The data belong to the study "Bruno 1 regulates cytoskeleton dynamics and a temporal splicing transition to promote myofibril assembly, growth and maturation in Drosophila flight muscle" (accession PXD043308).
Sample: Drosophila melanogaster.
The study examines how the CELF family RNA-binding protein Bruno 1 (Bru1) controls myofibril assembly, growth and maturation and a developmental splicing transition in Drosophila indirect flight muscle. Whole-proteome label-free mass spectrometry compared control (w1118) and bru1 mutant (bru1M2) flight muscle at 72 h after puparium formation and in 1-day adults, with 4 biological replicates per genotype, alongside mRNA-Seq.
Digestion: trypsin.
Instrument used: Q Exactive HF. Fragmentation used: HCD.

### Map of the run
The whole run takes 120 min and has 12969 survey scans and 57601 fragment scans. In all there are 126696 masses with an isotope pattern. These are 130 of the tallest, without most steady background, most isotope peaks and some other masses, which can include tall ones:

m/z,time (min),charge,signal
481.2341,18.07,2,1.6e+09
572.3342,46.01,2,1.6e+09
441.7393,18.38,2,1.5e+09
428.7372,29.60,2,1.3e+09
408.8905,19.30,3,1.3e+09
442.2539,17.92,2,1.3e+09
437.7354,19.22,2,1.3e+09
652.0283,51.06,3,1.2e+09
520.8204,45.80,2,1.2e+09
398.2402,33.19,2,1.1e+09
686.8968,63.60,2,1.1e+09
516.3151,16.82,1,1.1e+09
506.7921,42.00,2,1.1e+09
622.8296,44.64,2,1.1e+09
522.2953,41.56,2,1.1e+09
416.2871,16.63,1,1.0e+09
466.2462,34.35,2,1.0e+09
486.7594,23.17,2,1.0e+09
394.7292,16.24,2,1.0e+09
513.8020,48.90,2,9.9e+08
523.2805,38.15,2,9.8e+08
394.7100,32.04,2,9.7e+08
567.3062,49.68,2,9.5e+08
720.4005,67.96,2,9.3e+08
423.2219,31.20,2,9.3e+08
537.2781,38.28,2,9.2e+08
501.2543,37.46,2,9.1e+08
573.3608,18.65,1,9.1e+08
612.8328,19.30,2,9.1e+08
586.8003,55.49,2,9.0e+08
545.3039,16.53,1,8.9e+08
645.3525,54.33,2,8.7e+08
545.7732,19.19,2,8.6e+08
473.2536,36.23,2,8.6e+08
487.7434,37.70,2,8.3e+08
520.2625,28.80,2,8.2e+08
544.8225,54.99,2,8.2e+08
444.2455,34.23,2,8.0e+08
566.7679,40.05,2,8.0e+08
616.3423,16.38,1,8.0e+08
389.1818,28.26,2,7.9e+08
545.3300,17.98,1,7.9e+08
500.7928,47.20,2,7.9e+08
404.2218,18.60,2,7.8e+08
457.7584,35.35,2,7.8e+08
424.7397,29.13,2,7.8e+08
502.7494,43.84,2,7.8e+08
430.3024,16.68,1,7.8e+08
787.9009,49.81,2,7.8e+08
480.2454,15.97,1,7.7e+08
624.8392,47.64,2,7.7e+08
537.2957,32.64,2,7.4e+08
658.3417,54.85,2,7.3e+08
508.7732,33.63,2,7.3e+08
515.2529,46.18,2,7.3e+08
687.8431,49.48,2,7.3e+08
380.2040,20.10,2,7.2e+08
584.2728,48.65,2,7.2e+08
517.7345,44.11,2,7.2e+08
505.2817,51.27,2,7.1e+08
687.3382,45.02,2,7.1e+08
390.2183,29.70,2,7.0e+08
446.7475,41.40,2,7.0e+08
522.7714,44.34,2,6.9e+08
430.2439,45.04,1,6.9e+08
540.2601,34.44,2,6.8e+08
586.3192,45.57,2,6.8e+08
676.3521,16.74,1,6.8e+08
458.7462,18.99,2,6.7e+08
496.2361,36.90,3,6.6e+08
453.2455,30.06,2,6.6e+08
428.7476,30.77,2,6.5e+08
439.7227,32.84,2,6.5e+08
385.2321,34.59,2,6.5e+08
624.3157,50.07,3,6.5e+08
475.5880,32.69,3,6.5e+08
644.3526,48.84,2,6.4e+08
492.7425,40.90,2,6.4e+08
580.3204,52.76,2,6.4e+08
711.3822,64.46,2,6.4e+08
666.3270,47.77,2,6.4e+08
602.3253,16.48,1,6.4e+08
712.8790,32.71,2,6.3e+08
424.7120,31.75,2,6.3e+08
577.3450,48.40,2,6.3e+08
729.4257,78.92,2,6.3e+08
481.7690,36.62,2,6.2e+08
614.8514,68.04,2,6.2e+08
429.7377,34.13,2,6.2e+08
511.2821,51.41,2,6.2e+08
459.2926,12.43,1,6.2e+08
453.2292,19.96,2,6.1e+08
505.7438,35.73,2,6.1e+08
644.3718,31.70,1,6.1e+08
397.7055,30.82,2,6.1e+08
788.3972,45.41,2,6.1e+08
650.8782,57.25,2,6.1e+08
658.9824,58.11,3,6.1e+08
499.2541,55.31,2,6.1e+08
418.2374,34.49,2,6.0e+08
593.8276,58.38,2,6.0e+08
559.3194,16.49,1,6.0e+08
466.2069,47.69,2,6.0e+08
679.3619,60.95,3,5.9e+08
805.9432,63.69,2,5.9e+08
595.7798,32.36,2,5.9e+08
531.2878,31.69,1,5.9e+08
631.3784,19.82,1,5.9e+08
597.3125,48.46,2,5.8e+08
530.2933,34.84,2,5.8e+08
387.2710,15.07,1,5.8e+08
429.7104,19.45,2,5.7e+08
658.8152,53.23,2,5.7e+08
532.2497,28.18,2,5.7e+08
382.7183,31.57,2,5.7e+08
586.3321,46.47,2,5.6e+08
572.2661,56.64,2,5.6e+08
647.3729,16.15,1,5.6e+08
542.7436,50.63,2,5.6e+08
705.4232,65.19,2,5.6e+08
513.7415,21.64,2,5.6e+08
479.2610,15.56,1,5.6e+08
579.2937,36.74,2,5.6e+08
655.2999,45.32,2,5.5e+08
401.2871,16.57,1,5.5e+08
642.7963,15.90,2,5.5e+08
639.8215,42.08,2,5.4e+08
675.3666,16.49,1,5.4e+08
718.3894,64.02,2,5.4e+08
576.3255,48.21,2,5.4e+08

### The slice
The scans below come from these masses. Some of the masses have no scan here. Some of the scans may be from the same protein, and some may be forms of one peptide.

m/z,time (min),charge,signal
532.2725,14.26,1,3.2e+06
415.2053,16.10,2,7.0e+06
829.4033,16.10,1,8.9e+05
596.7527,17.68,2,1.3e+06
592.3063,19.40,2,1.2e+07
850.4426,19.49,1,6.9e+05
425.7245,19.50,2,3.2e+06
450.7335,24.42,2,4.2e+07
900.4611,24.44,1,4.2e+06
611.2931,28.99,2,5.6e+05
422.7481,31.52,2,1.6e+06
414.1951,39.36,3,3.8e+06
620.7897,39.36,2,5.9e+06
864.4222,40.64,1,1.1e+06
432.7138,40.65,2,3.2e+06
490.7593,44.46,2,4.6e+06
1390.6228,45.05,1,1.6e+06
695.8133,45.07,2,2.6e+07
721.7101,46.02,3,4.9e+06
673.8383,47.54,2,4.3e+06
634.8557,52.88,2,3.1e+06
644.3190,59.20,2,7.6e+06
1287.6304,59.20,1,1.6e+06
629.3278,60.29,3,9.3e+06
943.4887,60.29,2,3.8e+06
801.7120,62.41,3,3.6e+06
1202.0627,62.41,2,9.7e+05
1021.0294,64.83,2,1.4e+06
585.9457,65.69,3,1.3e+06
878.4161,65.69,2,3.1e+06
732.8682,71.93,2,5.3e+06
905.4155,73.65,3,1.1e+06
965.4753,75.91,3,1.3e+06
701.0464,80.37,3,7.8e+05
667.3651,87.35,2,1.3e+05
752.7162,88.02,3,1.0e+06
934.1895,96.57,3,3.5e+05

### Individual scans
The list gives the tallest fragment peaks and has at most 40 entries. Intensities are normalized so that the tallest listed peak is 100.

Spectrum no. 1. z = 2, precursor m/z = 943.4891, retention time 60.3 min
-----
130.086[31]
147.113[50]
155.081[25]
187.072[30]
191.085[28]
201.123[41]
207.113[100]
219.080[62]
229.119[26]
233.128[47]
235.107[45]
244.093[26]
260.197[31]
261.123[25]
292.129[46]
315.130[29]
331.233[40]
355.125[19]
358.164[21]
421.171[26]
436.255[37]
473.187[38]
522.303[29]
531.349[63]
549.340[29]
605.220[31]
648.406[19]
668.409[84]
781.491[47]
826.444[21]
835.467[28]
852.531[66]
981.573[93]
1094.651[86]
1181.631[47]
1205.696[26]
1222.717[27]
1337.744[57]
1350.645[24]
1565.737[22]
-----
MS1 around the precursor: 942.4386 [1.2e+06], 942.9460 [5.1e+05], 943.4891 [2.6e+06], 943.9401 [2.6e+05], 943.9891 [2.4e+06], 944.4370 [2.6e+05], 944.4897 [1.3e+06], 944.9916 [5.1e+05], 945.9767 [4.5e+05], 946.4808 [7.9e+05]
Peptide call: SFGEQDQLEALHSLAIK
Certainty: almost certain
Explained peaks:
207.11 → a2
981.57 → y9
1094.65 → y10
668.41 → y6
852.53 → y8
531.35 → y5
1337.74 → y12
147.11 → y1
781.49 → y7
292.13 → b3
235.11 → b2
201.12 → SL internal
331.23 → y3
130.09 → y1-NH3
260.20 → y2
187.07 → GE internal
315.13 → GEQ internal
1222.72 → y11
1205.70 → y11-NH3
421.17 → b4
244.09 → QD internal
826.44 → y15++

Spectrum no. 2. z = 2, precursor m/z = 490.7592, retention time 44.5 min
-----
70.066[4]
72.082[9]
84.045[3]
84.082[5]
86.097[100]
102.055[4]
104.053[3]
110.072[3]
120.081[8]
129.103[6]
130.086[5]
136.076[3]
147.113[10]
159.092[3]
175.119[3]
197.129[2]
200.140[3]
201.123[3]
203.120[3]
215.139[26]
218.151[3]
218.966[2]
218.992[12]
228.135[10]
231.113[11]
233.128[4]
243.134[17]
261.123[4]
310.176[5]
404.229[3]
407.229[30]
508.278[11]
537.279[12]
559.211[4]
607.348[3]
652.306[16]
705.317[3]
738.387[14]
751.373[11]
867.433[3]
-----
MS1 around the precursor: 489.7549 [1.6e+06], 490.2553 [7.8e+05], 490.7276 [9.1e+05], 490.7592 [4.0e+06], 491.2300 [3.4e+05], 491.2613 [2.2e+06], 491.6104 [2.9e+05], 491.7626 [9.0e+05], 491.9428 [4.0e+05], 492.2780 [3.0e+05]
Peptide call: LEMVTPYK
Certainty: almost certain
Explained peaks:
86.10 → imm L/I
407.23 → y3
215.14 → a2
243.13 → b2
738.39 → y6
508.28 → y4
147.11 → y1
72.08 → imm V
129.10 → y1-H2O
130.09 → y1-NH3
84.08 → imm K-NH3
310.18 → y2
261.12 → PY internal
102.06 → imm E
233.13 → PY-CO internal
70.07 → imm P
84.05 → imm E-H2O
607.35 → y5
104.05 → imm M
201.12 → VT internal
136.08 → imm Y
867.43 → y7

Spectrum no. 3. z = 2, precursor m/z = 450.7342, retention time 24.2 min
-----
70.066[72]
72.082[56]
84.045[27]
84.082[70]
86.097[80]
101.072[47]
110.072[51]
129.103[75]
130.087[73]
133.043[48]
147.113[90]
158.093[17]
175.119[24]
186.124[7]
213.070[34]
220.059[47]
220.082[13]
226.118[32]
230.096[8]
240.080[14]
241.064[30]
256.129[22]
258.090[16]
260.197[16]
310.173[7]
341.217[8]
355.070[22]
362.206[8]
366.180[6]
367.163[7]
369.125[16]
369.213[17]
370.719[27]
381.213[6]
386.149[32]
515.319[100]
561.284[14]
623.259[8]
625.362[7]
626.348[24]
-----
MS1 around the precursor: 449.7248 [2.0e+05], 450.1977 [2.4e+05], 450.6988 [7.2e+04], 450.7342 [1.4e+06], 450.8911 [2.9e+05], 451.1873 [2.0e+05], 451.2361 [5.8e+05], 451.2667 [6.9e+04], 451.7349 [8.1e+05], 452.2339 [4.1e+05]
Peptide call: C(+57.02)PQPSALK
Certainty: almost certain
Explained peaks:
515.32 → y5
147.11 → y1
86.10 → imm L/I
129.10 → y1-H2O
130.09 → y1-NH3
70.07 → imm P
84.08 → imm K-NH3
133.04 → a1
101.07 → imm Q
386.15 → b3
226.12 → PQ internal
370.72 → y7++
84.05 → imm Q-NH3
626.35 → y6-NH3
256.13 → PSA internal
369.21 → PSAL internal
260.20 → y2
258.09 → b2
369.13 → b3-NH3
240.08 → b2-H2O
623.26 → b6-H2O
362.21 → y7-NH3++
230.10 → a2
625.36 → y6-H2O

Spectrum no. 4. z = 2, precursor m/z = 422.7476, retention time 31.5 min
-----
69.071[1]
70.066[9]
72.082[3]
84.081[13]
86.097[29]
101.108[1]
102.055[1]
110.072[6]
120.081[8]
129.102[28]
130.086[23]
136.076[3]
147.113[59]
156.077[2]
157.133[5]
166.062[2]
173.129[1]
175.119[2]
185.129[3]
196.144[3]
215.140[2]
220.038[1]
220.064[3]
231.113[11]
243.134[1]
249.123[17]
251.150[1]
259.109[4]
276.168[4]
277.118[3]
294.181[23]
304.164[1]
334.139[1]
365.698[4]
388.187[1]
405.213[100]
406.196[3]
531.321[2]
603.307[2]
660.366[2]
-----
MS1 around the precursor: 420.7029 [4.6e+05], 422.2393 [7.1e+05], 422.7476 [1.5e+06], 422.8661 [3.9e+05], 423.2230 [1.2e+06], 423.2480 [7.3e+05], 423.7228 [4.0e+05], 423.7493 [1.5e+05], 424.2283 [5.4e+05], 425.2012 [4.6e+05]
Peptide call: IAEGVVTR
Certainty: less likely
Other contenders: AIEVGSLR, less likely
Explained peaks, assuming the first:
86.10 → imm L/I
157.13 → a2
276.17 → y2
185.13 → b2
72.08 → imm V
660.37 → y6
531.32 → y5
175.12 → y1
102.06 → imm E

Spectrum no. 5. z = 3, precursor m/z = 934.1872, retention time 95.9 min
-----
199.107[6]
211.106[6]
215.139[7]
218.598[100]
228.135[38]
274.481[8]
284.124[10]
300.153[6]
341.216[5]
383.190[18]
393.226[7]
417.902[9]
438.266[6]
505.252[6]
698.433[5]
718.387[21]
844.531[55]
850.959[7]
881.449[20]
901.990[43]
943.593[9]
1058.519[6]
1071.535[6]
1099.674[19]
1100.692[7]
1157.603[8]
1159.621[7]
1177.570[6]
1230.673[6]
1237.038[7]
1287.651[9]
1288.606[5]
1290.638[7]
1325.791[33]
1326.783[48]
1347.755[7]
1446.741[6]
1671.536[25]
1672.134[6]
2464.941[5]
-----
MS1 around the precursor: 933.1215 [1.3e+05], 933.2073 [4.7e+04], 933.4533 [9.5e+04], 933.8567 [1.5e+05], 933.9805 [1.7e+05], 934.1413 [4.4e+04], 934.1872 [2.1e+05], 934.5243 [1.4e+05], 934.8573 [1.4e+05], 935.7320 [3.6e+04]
Peptide call: unidentified

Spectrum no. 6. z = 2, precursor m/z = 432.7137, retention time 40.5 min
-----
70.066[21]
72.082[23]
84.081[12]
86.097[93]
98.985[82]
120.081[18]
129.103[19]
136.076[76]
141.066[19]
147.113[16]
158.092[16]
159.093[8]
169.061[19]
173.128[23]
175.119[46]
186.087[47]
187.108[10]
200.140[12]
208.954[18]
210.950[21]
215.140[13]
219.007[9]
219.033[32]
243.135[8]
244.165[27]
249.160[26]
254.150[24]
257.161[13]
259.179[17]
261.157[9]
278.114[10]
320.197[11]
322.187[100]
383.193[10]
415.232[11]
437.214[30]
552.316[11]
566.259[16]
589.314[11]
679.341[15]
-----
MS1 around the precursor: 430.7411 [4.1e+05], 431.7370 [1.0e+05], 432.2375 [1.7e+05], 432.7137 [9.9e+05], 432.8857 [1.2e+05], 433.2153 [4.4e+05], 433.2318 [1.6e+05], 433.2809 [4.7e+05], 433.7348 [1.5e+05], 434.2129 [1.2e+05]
Peptide call: ANLEDFR
Certainty: almost certain
Explained peaks:
322.19 → y2
86.10 → imm L/I
186.09 → b2
175.12 → y1
437.21 → y3
169.06 → b2-NH3
120.08 → imm F
158.09 → a2
566.26 → y4
679.34 → y5

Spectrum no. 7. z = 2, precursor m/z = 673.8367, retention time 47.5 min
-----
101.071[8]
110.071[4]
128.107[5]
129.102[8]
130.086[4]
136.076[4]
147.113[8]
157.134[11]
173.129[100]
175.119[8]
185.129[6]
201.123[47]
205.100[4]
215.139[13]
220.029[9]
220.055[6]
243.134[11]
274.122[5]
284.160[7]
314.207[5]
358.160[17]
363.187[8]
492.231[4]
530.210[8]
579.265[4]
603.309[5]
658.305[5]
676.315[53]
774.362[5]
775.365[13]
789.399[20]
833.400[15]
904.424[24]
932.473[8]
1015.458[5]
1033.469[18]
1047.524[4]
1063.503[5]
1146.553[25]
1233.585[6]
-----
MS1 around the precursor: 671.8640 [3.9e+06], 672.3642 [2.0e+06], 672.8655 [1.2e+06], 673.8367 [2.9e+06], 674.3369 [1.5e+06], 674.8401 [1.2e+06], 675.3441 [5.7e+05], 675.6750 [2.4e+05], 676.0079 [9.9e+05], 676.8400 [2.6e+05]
Peptide call: TVLEDLPSETDK
Certainty: almost certain
Explained peaks:
173.13 → a2
676.32 → y6
201.12 → b2
1146.55 → y10
904.42 → y8
789.40 → y7
1033.47 → y9
358.16 → LED internal
215.14 → LE-CO internal
243.13 → LE internal
363.19 → y3
147.11 → y1
530.21 → PSETD internal
129.10 → y1-H2O
314.21 → b3
658.31 → y6-H2O
1015.46 → y9-H2O
492.23 → y4
579.27 → y5
130.09 → y1-NH3

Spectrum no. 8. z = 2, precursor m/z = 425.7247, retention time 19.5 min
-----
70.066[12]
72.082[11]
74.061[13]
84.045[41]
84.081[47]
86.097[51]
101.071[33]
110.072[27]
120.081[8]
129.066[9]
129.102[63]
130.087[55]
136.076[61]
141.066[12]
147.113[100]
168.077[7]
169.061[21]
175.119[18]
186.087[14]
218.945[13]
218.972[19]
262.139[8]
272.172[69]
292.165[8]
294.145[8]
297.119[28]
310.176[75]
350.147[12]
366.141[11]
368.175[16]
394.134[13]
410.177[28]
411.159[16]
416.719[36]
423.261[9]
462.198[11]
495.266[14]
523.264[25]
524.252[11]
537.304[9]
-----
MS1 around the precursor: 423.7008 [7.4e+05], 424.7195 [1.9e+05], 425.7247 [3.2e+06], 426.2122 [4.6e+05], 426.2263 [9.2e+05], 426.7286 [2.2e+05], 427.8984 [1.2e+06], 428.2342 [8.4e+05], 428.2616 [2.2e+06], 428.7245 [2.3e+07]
Peptide call: QGQNIYK
Certainty: almost certain
Explained peaks:
147.11 → y1
310.18 → y2
129.10 → y1-H2O
136.08 → imm Y
130.09 → y1-NH3
86.10 → imm L/I
84.08 → imm K-NH3
84.05 → imm Q-NH3
416.72 → precursor-H2O++
101.07 → a1
410.18 → b4-H2O
297.12 → b3-NH3
523.26 → b5-H2O
169.06 → b2-NH3
411.16 → b4-NH3
186.09 → b2
524.25 → b5-NH3
537.30 → y4
423.26 → y3
292.17 → y2-H2O
168.08 → b2-H2O

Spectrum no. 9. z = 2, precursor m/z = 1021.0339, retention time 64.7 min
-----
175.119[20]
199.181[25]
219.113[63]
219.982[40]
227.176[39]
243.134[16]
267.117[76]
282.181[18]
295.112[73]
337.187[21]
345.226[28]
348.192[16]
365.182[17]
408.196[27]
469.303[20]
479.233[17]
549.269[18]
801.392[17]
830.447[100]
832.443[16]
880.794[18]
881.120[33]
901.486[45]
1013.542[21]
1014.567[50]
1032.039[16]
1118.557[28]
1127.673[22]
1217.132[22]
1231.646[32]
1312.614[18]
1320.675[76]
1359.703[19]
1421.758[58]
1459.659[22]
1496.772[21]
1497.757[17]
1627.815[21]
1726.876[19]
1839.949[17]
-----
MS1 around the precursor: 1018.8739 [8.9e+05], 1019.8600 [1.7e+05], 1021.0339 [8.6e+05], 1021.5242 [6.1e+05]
Peptide call: NHLNAEIWIRGYERNR
Certainty: less likely
Other contenders: LESAFN(+0.98)ALEAHIIEVQQK, less likely
Explained peaks, assuming the first:
1231.65 → y9-H2O
175.12 → y1
479.23 → b4

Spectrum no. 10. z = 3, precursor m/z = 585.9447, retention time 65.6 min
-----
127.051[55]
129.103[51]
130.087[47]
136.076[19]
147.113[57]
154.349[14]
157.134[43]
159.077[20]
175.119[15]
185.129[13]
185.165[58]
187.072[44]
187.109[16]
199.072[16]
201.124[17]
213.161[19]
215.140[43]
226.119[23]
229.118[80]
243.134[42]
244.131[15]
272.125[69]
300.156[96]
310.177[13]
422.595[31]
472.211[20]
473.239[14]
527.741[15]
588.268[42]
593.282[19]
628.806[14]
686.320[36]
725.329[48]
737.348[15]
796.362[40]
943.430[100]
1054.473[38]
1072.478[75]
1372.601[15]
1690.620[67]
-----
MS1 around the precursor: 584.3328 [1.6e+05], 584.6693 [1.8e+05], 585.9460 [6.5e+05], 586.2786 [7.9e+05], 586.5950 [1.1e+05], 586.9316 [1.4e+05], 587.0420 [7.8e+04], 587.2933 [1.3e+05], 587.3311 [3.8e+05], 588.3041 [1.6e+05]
Peptide call: GDVIDALEFAHDYYK
Certainty: almost certain
Explained peaks:
943.43 → y7
300.16 → IDA internal
229.12 → ID internal
1072.48 → y8
272.13 → b3
185.17 → VI-CO internal
147.11 → y1
129.10 → y1-H2O
725.33 → y5
130.09 → y1-NH3
187.07 → DA internal
215.14 → LE-CO internal
157.13 → AL-CO internal
243.13 → LE internal
588.27 → y4
796.36 → y6
1054.47 → y8-H2O
686.32 → y11++
159.08 → DA-CO internal
472.21 → y7++
593.28 → y9++
136.08 → imm Y
213.16 → VI internal
201.12 → ID-CO internal
527.74 → y8-H2O++
244.13 → a3
473.24 → y3
628.81 → y10++
310.18 → y2
185.13 → AL internal

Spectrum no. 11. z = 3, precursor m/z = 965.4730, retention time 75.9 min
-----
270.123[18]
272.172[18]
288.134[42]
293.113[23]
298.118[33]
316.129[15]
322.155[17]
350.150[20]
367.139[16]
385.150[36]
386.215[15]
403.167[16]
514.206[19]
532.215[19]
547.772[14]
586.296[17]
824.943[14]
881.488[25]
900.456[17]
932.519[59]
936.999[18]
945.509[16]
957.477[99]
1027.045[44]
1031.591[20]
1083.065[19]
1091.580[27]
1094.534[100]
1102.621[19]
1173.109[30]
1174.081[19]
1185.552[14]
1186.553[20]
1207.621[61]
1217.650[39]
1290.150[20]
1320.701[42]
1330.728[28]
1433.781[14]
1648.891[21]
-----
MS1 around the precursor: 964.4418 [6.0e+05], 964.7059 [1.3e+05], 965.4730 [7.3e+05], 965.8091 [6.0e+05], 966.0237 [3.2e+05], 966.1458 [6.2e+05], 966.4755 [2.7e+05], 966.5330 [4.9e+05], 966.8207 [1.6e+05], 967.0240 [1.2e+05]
Peptide call: EWSFYEYQLNTLLLHGTNVAENPR
Certainty: almost certain
Explained peaks:
1094.53 → y10
957.48 → y9
1207.62 → y11
1027.05 → y18++
288.13 → a2
1320.70 → y12
385.15 → b3-H2O
298.12 → b2-H2O
1173.11 → y20++
1091.58 → y19++
881.49 → y16++
293.11 → YE internal
1648.89 → y15
1290.15 → y22++
1083.07 → y19-NH3++
532.22 → b4-H2O
272.17 → y2
937.00 → y17-NH3++
900.46 → y8
586.30 → y5
945.51 → y17++
403.17 → b3
386.22 → y3
316.13 → b2
824.94 → y15++
547.77 → y10++
1433.78 → y13
Further peaks fit a co-eluting peptide: VSSIDVLDAVGSNIVVSTR/2 at m/z 966.02, with y9 932.52, y10 1031.59, y11 1102.62, y12 1217.65, y13 1330.73

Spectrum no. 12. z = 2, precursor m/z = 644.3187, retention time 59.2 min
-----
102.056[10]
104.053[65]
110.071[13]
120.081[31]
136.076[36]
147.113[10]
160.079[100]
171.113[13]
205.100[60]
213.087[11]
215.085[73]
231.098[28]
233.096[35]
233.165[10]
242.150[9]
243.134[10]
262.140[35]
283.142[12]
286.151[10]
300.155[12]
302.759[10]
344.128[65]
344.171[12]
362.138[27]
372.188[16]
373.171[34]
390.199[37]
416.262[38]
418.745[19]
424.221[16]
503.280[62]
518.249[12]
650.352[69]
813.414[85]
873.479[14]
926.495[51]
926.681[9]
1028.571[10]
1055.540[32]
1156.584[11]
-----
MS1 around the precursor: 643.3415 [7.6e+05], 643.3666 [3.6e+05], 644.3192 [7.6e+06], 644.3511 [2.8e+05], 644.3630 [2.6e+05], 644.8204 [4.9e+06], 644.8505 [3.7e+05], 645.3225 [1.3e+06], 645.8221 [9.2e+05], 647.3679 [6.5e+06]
Peptide call: MTELYFLQDK
Certainty: almost certain
Explained peaks:
813.41 → y6
215.09 → b2-H2O
650.35 → y5
104.05 → imm M
344.13 → b3-H2O
503.28 → y4
205.10 → a2
926.50 → y7
390.20 → y3
136.08 → imm Y
262.14 → y2
233.10 → b2
373.17 → y3-NH3
1055.54 → y8
120.08 → imm F
231.10 → TE internal
362.14 → b3
372.19 → y3-H2O
424.22 → LYF internal
1156.58 → y9
213.09 → TE-H2O internal
102.06 → imm E
243.13 → EL internal
147.11 → y1
242.15 → LQ internal

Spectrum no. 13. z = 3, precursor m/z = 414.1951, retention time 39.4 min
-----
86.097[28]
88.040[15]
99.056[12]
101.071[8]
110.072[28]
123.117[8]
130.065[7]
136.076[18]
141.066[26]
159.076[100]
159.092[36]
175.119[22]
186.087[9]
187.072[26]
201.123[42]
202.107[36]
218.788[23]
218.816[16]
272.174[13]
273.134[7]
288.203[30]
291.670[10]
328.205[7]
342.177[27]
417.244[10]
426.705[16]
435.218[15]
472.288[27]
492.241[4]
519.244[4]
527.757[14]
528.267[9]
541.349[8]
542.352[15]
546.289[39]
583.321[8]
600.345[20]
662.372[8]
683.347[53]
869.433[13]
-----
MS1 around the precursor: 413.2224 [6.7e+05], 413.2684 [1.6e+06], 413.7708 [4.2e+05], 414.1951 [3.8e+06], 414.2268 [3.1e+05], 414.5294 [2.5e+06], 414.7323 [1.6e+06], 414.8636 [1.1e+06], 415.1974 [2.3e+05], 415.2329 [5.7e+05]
Peptide call: DAANWHEEIR
Certainty: almost certain
Explained peaks:
159.08 → a2
683.35 → y5
546.29 → y4
159.09 → imm W
288.20 → y2
110.07 → imm H
86.10 → imm L/I
342.18 → y5++
187.07 → b2
175.12 → y1
426.71 → y6-NH3++
88.04 → a1
435.22 → y6++
527.76 → y8++
869.43 → y6
417.24 → y3
186.09 → AN internal
519.24 → y8-NH3++
492.24 → y7++

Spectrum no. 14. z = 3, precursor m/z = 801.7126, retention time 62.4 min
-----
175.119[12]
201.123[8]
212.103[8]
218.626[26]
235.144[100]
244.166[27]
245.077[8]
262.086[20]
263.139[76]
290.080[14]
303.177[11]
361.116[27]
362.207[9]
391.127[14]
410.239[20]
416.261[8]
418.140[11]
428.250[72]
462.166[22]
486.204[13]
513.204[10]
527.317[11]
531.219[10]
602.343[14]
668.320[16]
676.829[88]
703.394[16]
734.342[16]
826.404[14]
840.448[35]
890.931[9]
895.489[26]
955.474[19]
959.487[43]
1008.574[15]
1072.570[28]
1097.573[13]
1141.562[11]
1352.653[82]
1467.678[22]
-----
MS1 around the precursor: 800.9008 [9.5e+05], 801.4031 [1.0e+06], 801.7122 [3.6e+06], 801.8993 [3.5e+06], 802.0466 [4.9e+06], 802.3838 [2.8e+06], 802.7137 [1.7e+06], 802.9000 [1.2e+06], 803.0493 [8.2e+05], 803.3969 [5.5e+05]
Peptide call: VYVTC(+57.02)EAIDPNWDHTWIQR
Certainty: almost certain
Explained peaks:
235.14 → a2
676.83 → y10++
1352.65 → y10
263.14 → b2
840.45 → y6
361.12 → C(+57.02)EA internal
462.17 → TC(+57.02)EA internal
1467.68 → y11
262.09 → TC(+57.02) internal
955.47 → y7
668.32 → y10-NH3++
703.39 → y5
734.34 → y11++
290.08 → C(+57.02)E internal
602.34 → y4
391.13 → TC(+57.02)E internal
826.40 → y13++
175.12 → y1
1141.56 → y8
303.18 → y2
890.93 → y14++
362.21 → b3
201.12 → VT internal
416.26 → y3
212.10 → PN internal
Further peaks fit a co-eluting peptide: GMNDLLGM(+15.99)DLVPSPK/2 at m/z 801.90, with y2 244.17, b4 418.14, y4 428.25, y5 527.32, y9 959.49, y10 1072.57

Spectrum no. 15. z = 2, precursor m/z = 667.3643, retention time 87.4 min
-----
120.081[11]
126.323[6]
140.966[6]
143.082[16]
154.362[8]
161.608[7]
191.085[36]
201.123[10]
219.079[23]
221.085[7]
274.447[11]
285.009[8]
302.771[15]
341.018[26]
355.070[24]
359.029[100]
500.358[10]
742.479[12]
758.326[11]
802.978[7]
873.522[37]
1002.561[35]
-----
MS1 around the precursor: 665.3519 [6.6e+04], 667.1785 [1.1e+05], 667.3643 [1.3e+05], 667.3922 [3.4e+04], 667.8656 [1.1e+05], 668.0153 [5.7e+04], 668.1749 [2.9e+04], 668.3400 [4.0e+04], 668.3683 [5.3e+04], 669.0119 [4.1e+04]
Peptide call: SMIEMLELVLR
Certainty: highly likely
Explained peaks:
873.52 → y7
191.09 → a2
1002.56 → y8
219.08 → b2
742.48 → y6
500.36 → y4

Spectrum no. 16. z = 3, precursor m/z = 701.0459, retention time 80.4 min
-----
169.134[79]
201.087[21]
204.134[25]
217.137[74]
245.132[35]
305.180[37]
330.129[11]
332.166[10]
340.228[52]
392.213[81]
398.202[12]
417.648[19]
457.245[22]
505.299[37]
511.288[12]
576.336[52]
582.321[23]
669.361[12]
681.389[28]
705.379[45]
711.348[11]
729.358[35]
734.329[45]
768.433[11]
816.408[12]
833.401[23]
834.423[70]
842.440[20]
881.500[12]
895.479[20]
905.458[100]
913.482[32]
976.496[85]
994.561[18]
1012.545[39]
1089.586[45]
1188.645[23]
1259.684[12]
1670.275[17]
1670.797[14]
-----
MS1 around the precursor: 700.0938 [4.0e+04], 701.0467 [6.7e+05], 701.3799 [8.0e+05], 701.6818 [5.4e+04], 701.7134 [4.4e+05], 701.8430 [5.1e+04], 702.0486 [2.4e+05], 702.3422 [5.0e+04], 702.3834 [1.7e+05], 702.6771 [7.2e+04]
Peptide call: LMSPATQLAVLAAEEALSTGK
Certainty: almost certain
Explained peaks:
905.46 → y9
976.50 → y10
392.21 → y4
217.14 → a2
834.42 → y8
576.34 → y6
705.38 → y7
1089.59 → y11
1012.55 → b10
505.30 → y5
305.18 → y3
729.36 → b7
245.13 → b2
913.48 → b9
204.13 → y2
582.32 → PATQLA internal
1188.65 → y12
201.09 → AE internal
895.48 → b9-H2O
842.44 → b8
1259.68 → y13
398.20 → PATQ internal
816.41 → y8-H2O
511.29 → PATQL internal
330.13 → AEE internal
711.35 → b7-H2O
332.17 → b3

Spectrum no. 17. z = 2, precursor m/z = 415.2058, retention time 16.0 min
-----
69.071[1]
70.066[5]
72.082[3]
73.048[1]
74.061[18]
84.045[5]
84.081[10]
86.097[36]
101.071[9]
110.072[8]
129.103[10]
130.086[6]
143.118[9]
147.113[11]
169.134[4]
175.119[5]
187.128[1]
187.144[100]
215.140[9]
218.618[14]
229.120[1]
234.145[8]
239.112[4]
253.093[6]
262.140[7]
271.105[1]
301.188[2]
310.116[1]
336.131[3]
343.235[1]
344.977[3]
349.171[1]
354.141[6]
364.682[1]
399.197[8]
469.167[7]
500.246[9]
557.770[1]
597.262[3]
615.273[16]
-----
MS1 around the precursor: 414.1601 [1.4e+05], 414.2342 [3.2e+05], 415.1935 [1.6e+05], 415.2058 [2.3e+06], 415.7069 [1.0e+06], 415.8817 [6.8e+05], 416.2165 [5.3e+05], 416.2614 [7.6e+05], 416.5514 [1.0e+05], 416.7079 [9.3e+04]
Peptide call: TLDTHDK
Certainty: almost certain
Explained peaks:
187.14 → a2
86.10 → imm L/I
74.06 → a1
615.27 → y5
147.11 → y1
84.08 → imm K-NH3
129.10 → y1-H2O
500.25 → y4
215.14 → b2
110.07 → imm H
399.20 → y3
262.14 → y2
469.17 → DTHD internal
130.09 → y1-NH3
354.14 → DTH internal
253.09 → HD internal
239.11 → TH internal
597.26 → y5-H2O
336.13 → DTH-H2O internal
229.12 → LD internal
364.68 → y6++

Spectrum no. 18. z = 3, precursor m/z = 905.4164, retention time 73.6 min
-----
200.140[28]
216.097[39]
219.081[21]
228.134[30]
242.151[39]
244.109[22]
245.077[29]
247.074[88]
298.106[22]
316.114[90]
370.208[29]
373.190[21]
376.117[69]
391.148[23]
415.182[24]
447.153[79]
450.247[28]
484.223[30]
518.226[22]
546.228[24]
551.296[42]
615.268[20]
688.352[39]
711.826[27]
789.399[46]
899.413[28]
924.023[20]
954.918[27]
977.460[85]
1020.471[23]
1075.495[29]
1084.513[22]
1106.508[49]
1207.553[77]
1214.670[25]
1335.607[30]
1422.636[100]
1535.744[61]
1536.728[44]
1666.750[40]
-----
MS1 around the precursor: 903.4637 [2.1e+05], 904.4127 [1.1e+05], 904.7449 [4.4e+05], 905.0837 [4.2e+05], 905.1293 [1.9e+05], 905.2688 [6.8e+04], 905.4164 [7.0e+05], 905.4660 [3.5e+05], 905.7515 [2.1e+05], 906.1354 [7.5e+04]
Peptide call: MDEAVQLQMMLSQTEGMTHTFQR at M+2
Certainty: more likely than not
Other contenders: MDEAVQLQ(+0.98)MMLSQTEGMTHTFQR at M+1, less likely
Explained peaks, assuming the first:
1422.64 → y12
316.11 → DEA internal
247.07 → b2
977.46 → y8
447.15 → b4
1207.55 → y10
376.12 → b3
1535.74 → y13
1106.51 → y9
789.40 → y6
551.30 → y4
1666.75 → y14
242.15 → QL internal
688.35 → y5
216.10 → SQ internal
228.13 → VQ internal
1335.61 → y11
245.08 → DE internal
1075.50 → y18-NH3++
370.21 → QLQ internal
450.25 → y3
899.41 → y15++
200.14 → VQ-CO internal
711.83 → y12++
954.92 → y16-NH3++
546.23 → b5
415.18 → DEAV internal
391.15 → QMM internal
298.11 → DEA-H2O internal
518.23 → a5
219.08 → a2
373.19 → LQM internal

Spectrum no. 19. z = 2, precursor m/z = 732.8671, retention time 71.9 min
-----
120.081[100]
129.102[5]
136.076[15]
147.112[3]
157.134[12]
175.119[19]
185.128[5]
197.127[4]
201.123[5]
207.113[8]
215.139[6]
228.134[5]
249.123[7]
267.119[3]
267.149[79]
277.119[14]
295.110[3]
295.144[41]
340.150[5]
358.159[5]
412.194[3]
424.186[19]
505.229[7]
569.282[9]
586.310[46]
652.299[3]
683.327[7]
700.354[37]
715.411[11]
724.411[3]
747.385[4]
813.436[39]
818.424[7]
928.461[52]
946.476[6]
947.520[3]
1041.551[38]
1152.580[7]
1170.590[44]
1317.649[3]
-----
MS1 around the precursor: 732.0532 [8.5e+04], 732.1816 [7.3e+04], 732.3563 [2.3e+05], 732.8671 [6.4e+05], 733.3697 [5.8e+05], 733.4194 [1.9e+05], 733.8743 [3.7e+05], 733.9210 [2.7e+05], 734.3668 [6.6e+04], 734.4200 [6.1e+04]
Peptide call: FFELDINPWQR
Certainty: almost certain
Explained peaks:
120.08 → imm F
267.15 → a2
928.46 → y7
586.31 → y4
1170.59 → y9
295.14 → b2
813.44 → y6
1041.55 → y8
700.35 → y5
175.12 → y1
424.19 → b3
277.12 → FE internal
569.28 → y4-NH3
683.33 → y5-NH3
249.12 → FE-CO internal
1152.58 → y9-H2O
505.23 → FELD internal
340.15 → ELD-H2O internal
358.16 → ELD internal
228.13 → IN internal
1317.65 → y10
652.30 → b5

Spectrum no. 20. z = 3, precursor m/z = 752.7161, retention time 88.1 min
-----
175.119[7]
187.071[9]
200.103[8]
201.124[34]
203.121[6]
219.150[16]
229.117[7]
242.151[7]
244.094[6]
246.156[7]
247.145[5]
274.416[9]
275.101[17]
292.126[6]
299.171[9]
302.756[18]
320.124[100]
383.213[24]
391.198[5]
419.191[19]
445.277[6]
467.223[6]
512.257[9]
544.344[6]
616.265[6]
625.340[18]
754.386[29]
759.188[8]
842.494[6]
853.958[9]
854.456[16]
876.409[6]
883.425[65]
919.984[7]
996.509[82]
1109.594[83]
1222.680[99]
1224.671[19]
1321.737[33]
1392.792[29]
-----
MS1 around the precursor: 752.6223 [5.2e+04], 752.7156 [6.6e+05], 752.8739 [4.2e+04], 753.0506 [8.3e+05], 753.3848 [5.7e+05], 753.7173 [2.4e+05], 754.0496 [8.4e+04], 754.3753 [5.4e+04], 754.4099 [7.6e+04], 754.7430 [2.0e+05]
Peptide call: DGFVMGEGAAVLLLEELEHAR
Certainty: almost certain
Explained peaks:
320.12 → b3
1222.68 → y10
1109.59 → y9
996.51 → y8
883.43 → y7
1321.74 → y11
1392.79 → y12
754.39 → y6
383.21 → y3
419.19 → b4
625.34 → y5
854.46 → y16++ isotope
219.15 → FV-CO internal
299.17 → GAAV internal
512.26 → y4
187.07 → GE internal
853.96 → y16++
200.10 → GAA internal
175.12 → y1
242.15 → AAV internal
246.16 → y2
292.13 → a3
244.09 → GEG internal
247.15 → FV internal
391.20 → a4

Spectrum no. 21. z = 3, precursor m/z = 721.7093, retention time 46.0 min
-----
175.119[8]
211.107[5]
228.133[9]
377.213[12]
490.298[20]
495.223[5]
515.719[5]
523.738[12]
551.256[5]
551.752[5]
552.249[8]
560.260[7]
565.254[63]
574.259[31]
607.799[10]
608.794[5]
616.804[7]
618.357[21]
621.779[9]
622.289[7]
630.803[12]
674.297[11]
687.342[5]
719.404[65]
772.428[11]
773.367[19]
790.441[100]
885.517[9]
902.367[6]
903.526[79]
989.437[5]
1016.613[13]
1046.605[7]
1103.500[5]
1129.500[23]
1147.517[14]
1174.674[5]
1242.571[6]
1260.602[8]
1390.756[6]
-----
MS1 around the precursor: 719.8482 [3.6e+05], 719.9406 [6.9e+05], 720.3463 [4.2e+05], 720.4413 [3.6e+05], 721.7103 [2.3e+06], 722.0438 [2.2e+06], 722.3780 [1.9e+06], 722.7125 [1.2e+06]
Peptide call: VQDGHHVSEGTILATQLTTR
Certainty: almost certain
Explained peaks:
790.44 → y7
903.53 → y8
719.40 → y6
565.25 → b11-H2O++
574.26 → b11++
1129.50 → b11-H2O
618.36 → y5
490.30 → y4
773.37 → b7
1147.52 → b11
1016.61 → y9
523.74 → b10++
377.21 → y3
630.80 → b12++
674.30 → b6
772.43 → y7-H2O
885.52 → y8-H2O
228.13 → b2
175.12 → y1
1260.60 → b12
622.29 → b12-NH3++
1390.76 → y13
1242.57 → b12-H2O
211.11 → b2-NH3
495.22 → b9++
687.34 → b13++
989.44 → b9
1174.67 → y11

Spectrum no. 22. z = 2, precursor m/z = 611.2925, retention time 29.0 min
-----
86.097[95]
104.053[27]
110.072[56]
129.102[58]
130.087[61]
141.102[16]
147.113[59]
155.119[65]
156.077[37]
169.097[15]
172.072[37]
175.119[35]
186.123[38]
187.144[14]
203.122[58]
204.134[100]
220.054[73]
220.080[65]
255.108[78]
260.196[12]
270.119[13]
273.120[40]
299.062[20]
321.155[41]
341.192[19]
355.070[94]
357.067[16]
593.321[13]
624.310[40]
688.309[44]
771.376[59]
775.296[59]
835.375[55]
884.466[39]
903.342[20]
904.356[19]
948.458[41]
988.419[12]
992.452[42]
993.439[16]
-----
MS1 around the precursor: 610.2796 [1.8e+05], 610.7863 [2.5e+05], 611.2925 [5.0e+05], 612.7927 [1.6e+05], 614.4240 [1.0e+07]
Peptide call: NGTLFAM(+15.99)EHGK at M+1
Certainty: almost certain
Explained peaks:
204.13 → y2
86.10 → imm L/I
255.11 → b3-H2O
130.09 → y1-NH3
771.38 → y7-CH4SO
147.11 → y1
129.10 → y1-H2O
110.07 → imm H
835.38 → y7
688.31 → y6
948.46 → y8
273.12 → b3
624.31 → y6-CH4SO
884.47 → y8-CH4SO
186.12 → y2-H2O
172.07 → b2
104.05 → imm M
341.19 → y3

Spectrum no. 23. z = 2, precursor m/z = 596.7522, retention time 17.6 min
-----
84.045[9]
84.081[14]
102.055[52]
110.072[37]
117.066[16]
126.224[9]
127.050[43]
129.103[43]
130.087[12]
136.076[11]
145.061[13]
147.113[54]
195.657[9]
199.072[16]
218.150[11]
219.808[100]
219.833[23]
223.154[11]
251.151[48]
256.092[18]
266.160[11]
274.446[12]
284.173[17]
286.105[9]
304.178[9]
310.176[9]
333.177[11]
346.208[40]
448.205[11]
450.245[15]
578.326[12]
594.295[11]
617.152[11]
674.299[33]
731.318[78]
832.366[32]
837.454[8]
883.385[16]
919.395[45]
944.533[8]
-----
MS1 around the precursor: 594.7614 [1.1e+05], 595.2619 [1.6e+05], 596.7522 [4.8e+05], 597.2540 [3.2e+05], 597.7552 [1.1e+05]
Peptide call: GSESTGPEDDAK
Certainty: almost certain
Explained peaks:
731.32 → y7
147.11 → y1
102.06 → imm E
919.40 → y9
127.05 → b2-H2O
129.10 → y1-H2O
674.30 → y6
832.37 → y8
256.09 → b3-H2O
117.07 → a2
84.08 → imm K-NH3
145.06 → b2
130.09 → y1-NH3
218.15 → y2
333.18 → y3
448.21 → y4
84.05 → imm E-H2O

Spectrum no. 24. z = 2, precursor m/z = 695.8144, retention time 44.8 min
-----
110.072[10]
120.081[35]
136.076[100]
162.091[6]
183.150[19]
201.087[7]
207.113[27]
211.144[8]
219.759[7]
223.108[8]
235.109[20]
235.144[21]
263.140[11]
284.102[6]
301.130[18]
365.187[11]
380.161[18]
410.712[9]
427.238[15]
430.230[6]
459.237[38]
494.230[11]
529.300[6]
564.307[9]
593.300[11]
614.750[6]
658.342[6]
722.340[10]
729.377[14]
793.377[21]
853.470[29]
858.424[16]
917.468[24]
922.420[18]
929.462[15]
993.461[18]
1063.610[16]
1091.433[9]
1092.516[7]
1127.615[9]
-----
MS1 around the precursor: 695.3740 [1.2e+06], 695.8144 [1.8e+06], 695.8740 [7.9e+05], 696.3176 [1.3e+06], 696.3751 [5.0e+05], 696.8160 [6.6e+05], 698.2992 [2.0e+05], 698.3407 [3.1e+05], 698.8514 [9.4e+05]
Peptide call: FSYAEAEVEM(+15.99)AK
Certainty: almost certain
Explained peaks:
136.08 → imm Y
120.08 → imm F
207.11 → a2
793.38 → y7
235.11 → b2
380.16 → b3-H2O
993.46 → y9
922.42 → y8
858.42 → y8-CH4SO
929.46 → y9-CH4SO
729.38 → y7-CH4SO
494.23 → y4
593.30 → y5
365.19 → y3
722.34 → y6
201.09 → AE internal
658.34 → y6-CH4SO
430.23 → y4-CH4SO
529.30 → y5-CH4SO

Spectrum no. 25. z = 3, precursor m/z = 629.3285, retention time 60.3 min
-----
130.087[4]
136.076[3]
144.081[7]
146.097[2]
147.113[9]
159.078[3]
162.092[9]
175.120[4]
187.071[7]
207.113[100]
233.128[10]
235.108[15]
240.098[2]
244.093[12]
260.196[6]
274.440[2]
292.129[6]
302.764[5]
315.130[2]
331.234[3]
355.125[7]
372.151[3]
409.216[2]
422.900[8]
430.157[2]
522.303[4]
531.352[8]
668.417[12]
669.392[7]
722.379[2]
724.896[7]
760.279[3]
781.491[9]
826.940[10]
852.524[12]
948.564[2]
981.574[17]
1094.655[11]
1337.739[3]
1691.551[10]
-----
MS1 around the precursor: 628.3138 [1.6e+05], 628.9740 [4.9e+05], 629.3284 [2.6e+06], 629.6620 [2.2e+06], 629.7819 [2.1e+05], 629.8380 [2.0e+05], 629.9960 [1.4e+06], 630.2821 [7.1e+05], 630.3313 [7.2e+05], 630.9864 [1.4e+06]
Same neutral mass as scan 1, at another charge and at about the same time. The peaks in common include scan 1's y3, y5, y6, y7, y8, y9, y10 and y12.
Peptide call: SFGEQDQLEALHSLAIK
Certainty: almost certain
Explained peaks:
207.11 → a2
981.57 → y9
235.11 → b2
244.09 → QD internal
852.52 → y8
668.42 → y6
1094.66 → y10
147.11 → y1
781.49 → y7
531.35 → y5
187.07 → GE internal
724.90 → y13-NH3++
260.20 → y2
292.13 → b3
130.09 → y1-NH3
372.15 → QDQ internal
331.23 → y3
1337.74 → y12
159.08 → GE-CO internal
430.16 → GEQD internal
315.13 → GEQ internal

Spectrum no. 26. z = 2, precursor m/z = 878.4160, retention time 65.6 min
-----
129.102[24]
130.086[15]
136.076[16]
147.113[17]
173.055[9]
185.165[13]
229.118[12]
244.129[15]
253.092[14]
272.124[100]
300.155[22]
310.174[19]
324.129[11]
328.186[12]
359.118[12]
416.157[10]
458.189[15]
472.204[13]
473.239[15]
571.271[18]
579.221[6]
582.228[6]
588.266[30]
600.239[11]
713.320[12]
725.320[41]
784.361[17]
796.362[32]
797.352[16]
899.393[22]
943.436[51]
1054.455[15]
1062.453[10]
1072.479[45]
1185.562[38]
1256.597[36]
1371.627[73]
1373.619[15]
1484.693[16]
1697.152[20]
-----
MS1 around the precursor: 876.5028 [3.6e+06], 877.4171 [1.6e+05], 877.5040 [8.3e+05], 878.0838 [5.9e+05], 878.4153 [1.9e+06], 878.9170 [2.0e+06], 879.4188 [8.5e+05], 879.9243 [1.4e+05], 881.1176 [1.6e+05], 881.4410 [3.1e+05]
The same neutral mass as scan 10, in a different charge state and at about the same time. Shared peaks include that scan's y1, y2, y3, y4, y5, y6, y7 and y8.
Peptide call: GDVIDALEFAHDYYK
Certainty: almost certain
Explained peaks:
272.12 → b3
1371.63 → y11
943.44 → y7
1072.48 → y8
725.32 → y5
1185.56 → y9
1256.60 → y10
796.36 → y6
588.27 → y4
129.10 → y1-H2O
300.16 → IDA internal
310.17 → y2
571.27 → b6
147.11 → y1
1484.69 → y12
136.08 → imm Y
244.13 → a3
1054.46 → y8-H2O
473.24 → y3
130.09 → y1-NH3
253.09 → HD internal
328.19 → DVI internal
229.12 → ID internal
324.13 → AHD internal
416.16 → HDY internal
173.06 → b2
579.22 → HDYY internal

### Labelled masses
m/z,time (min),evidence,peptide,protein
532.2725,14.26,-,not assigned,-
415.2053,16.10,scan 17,TLDTHDK,mRpS30
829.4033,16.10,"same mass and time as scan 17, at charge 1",TLDTHDK,mRpS30
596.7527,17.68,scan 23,GSESTGPEDDAK,Coq9
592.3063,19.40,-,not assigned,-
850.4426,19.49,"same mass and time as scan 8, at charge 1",QGQNIYK,mRpL27-RA
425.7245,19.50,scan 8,QGQNIYK,mRpL27-RA
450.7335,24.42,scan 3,C(+57.02)PQPSALK,NdufV3
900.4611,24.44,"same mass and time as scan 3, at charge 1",C(+57.02)PQPSALK,NdufV3
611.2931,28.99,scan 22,NGTLFAM(+15.99)EHGK at M+1,mRpL27-RA
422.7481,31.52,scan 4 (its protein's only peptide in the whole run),IAEGVVTR (only a guess),"Ar4, if the peptide is right (rests on one peptide)"
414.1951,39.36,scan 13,DAANWHEEIR,mRpS30
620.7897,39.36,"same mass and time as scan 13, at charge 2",DAANWHEEIR,mRpS30
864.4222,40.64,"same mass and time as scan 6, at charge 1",ANLEDFR,Coq9
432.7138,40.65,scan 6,ANLEDFR,Coq9
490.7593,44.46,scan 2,LEMVTPYK,Coq9
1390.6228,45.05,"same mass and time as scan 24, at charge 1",FSYAEAEVEM(+15.99)AK,NdufV3
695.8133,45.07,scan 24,FSYAEAEVEM(+15.99)AK,NdufV3
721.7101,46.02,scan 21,VQDGHHVSEGTILATQLTTR,mRpL27-RA
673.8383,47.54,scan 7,TVLEDLPSETDK,mRpS30
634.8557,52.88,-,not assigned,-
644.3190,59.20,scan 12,MTELYFLQDK,Coq9
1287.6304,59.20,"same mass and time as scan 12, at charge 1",MTELYFLQDK,Coq9
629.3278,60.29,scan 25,SFGEQDQLEALHSLAIK,mRpS30
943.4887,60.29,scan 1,SFGEQDQLEALHSLAIK,mRpS30
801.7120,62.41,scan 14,VYVTC(+57.02)EAIDPNWDHTWIQR,mRpL27-RA
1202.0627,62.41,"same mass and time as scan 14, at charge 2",VYVTC(+57.02)EAIDPNWDHTWIQR,mRpL27-RA
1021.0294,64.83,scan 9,NHLNAEIWIRGYERNR (only a guess),-
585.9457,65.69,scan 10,GDVIDALEFAHDYYK,mRpS30
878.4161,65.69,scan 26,GDVIDALEFAHDYYK,mRpS30
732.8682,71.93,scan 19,FFELDINPWQR,mRpS30
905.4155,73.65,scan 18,MDEAVQLQMMLSQTEGMTHTFQR at M+2 (uncertain),Coq9
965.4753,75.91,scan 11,EWSFYEYQLNTLLLHGTNVAENPR,mRpS30
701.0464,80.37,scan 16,LMSPATQLAVLAAEEALSTGK,beta-ketoacyl-[acyl-carrier-protein] synthase I (Q8IGI4)
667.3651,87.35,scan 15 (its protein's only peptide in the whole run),SMIEMLELVLR,LD42035p (Q9VPY7) (rests on one peptide)
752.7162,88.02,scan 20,DGFVMGEGAAVLLLEELEHAR,beta-ketoacyl-[acyl-carrier-protein] synthase I (Q8IGI4)
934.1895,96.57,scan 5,not assigned,-

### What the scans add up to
- Scans 1, 7, 10, 11, 13, 17, 19, 25 and 26: 7 peptides of GH05406p (mRpS30, Q9VXP3). These scans cover residues 50-59, 103-114, 139-153, 329-345, 381-404 and 516-533 of its 557 residues.
- Scans 2, 6, 12, 18 and 23: 5 peptides of Ubiquinone biosynthesis protein COQ9, mitochondrial (Coq9, Q8MKN0). These scans cover residues 50-56, 91-102, 197-204, 260-269 and 284-306 of its 326 residues.
- Scans 3 and 24: 2 peptides of NADH:ubiquinone oxidoreductase subunit V3 (NdufV3, Q9VZ01). These scans cover residues 88-99 and 102-109 of its 109 residues.
- Scans 8, 14, 21 and 22: 4 peptides of Large ribosomal subunit protein bL27m (mRpL27-RA, B5RJ05). These scans cover residues 65-84, 96-125 and 131-137 of its 157 residues.
- Scans 16 and 20: 2 peptides of beta-ketoacyl-[acyl-carrier-protein] synthase I (CG12170, Q8IGI4). These scans cover residues 100-120 and 261-281 of its 447 residues.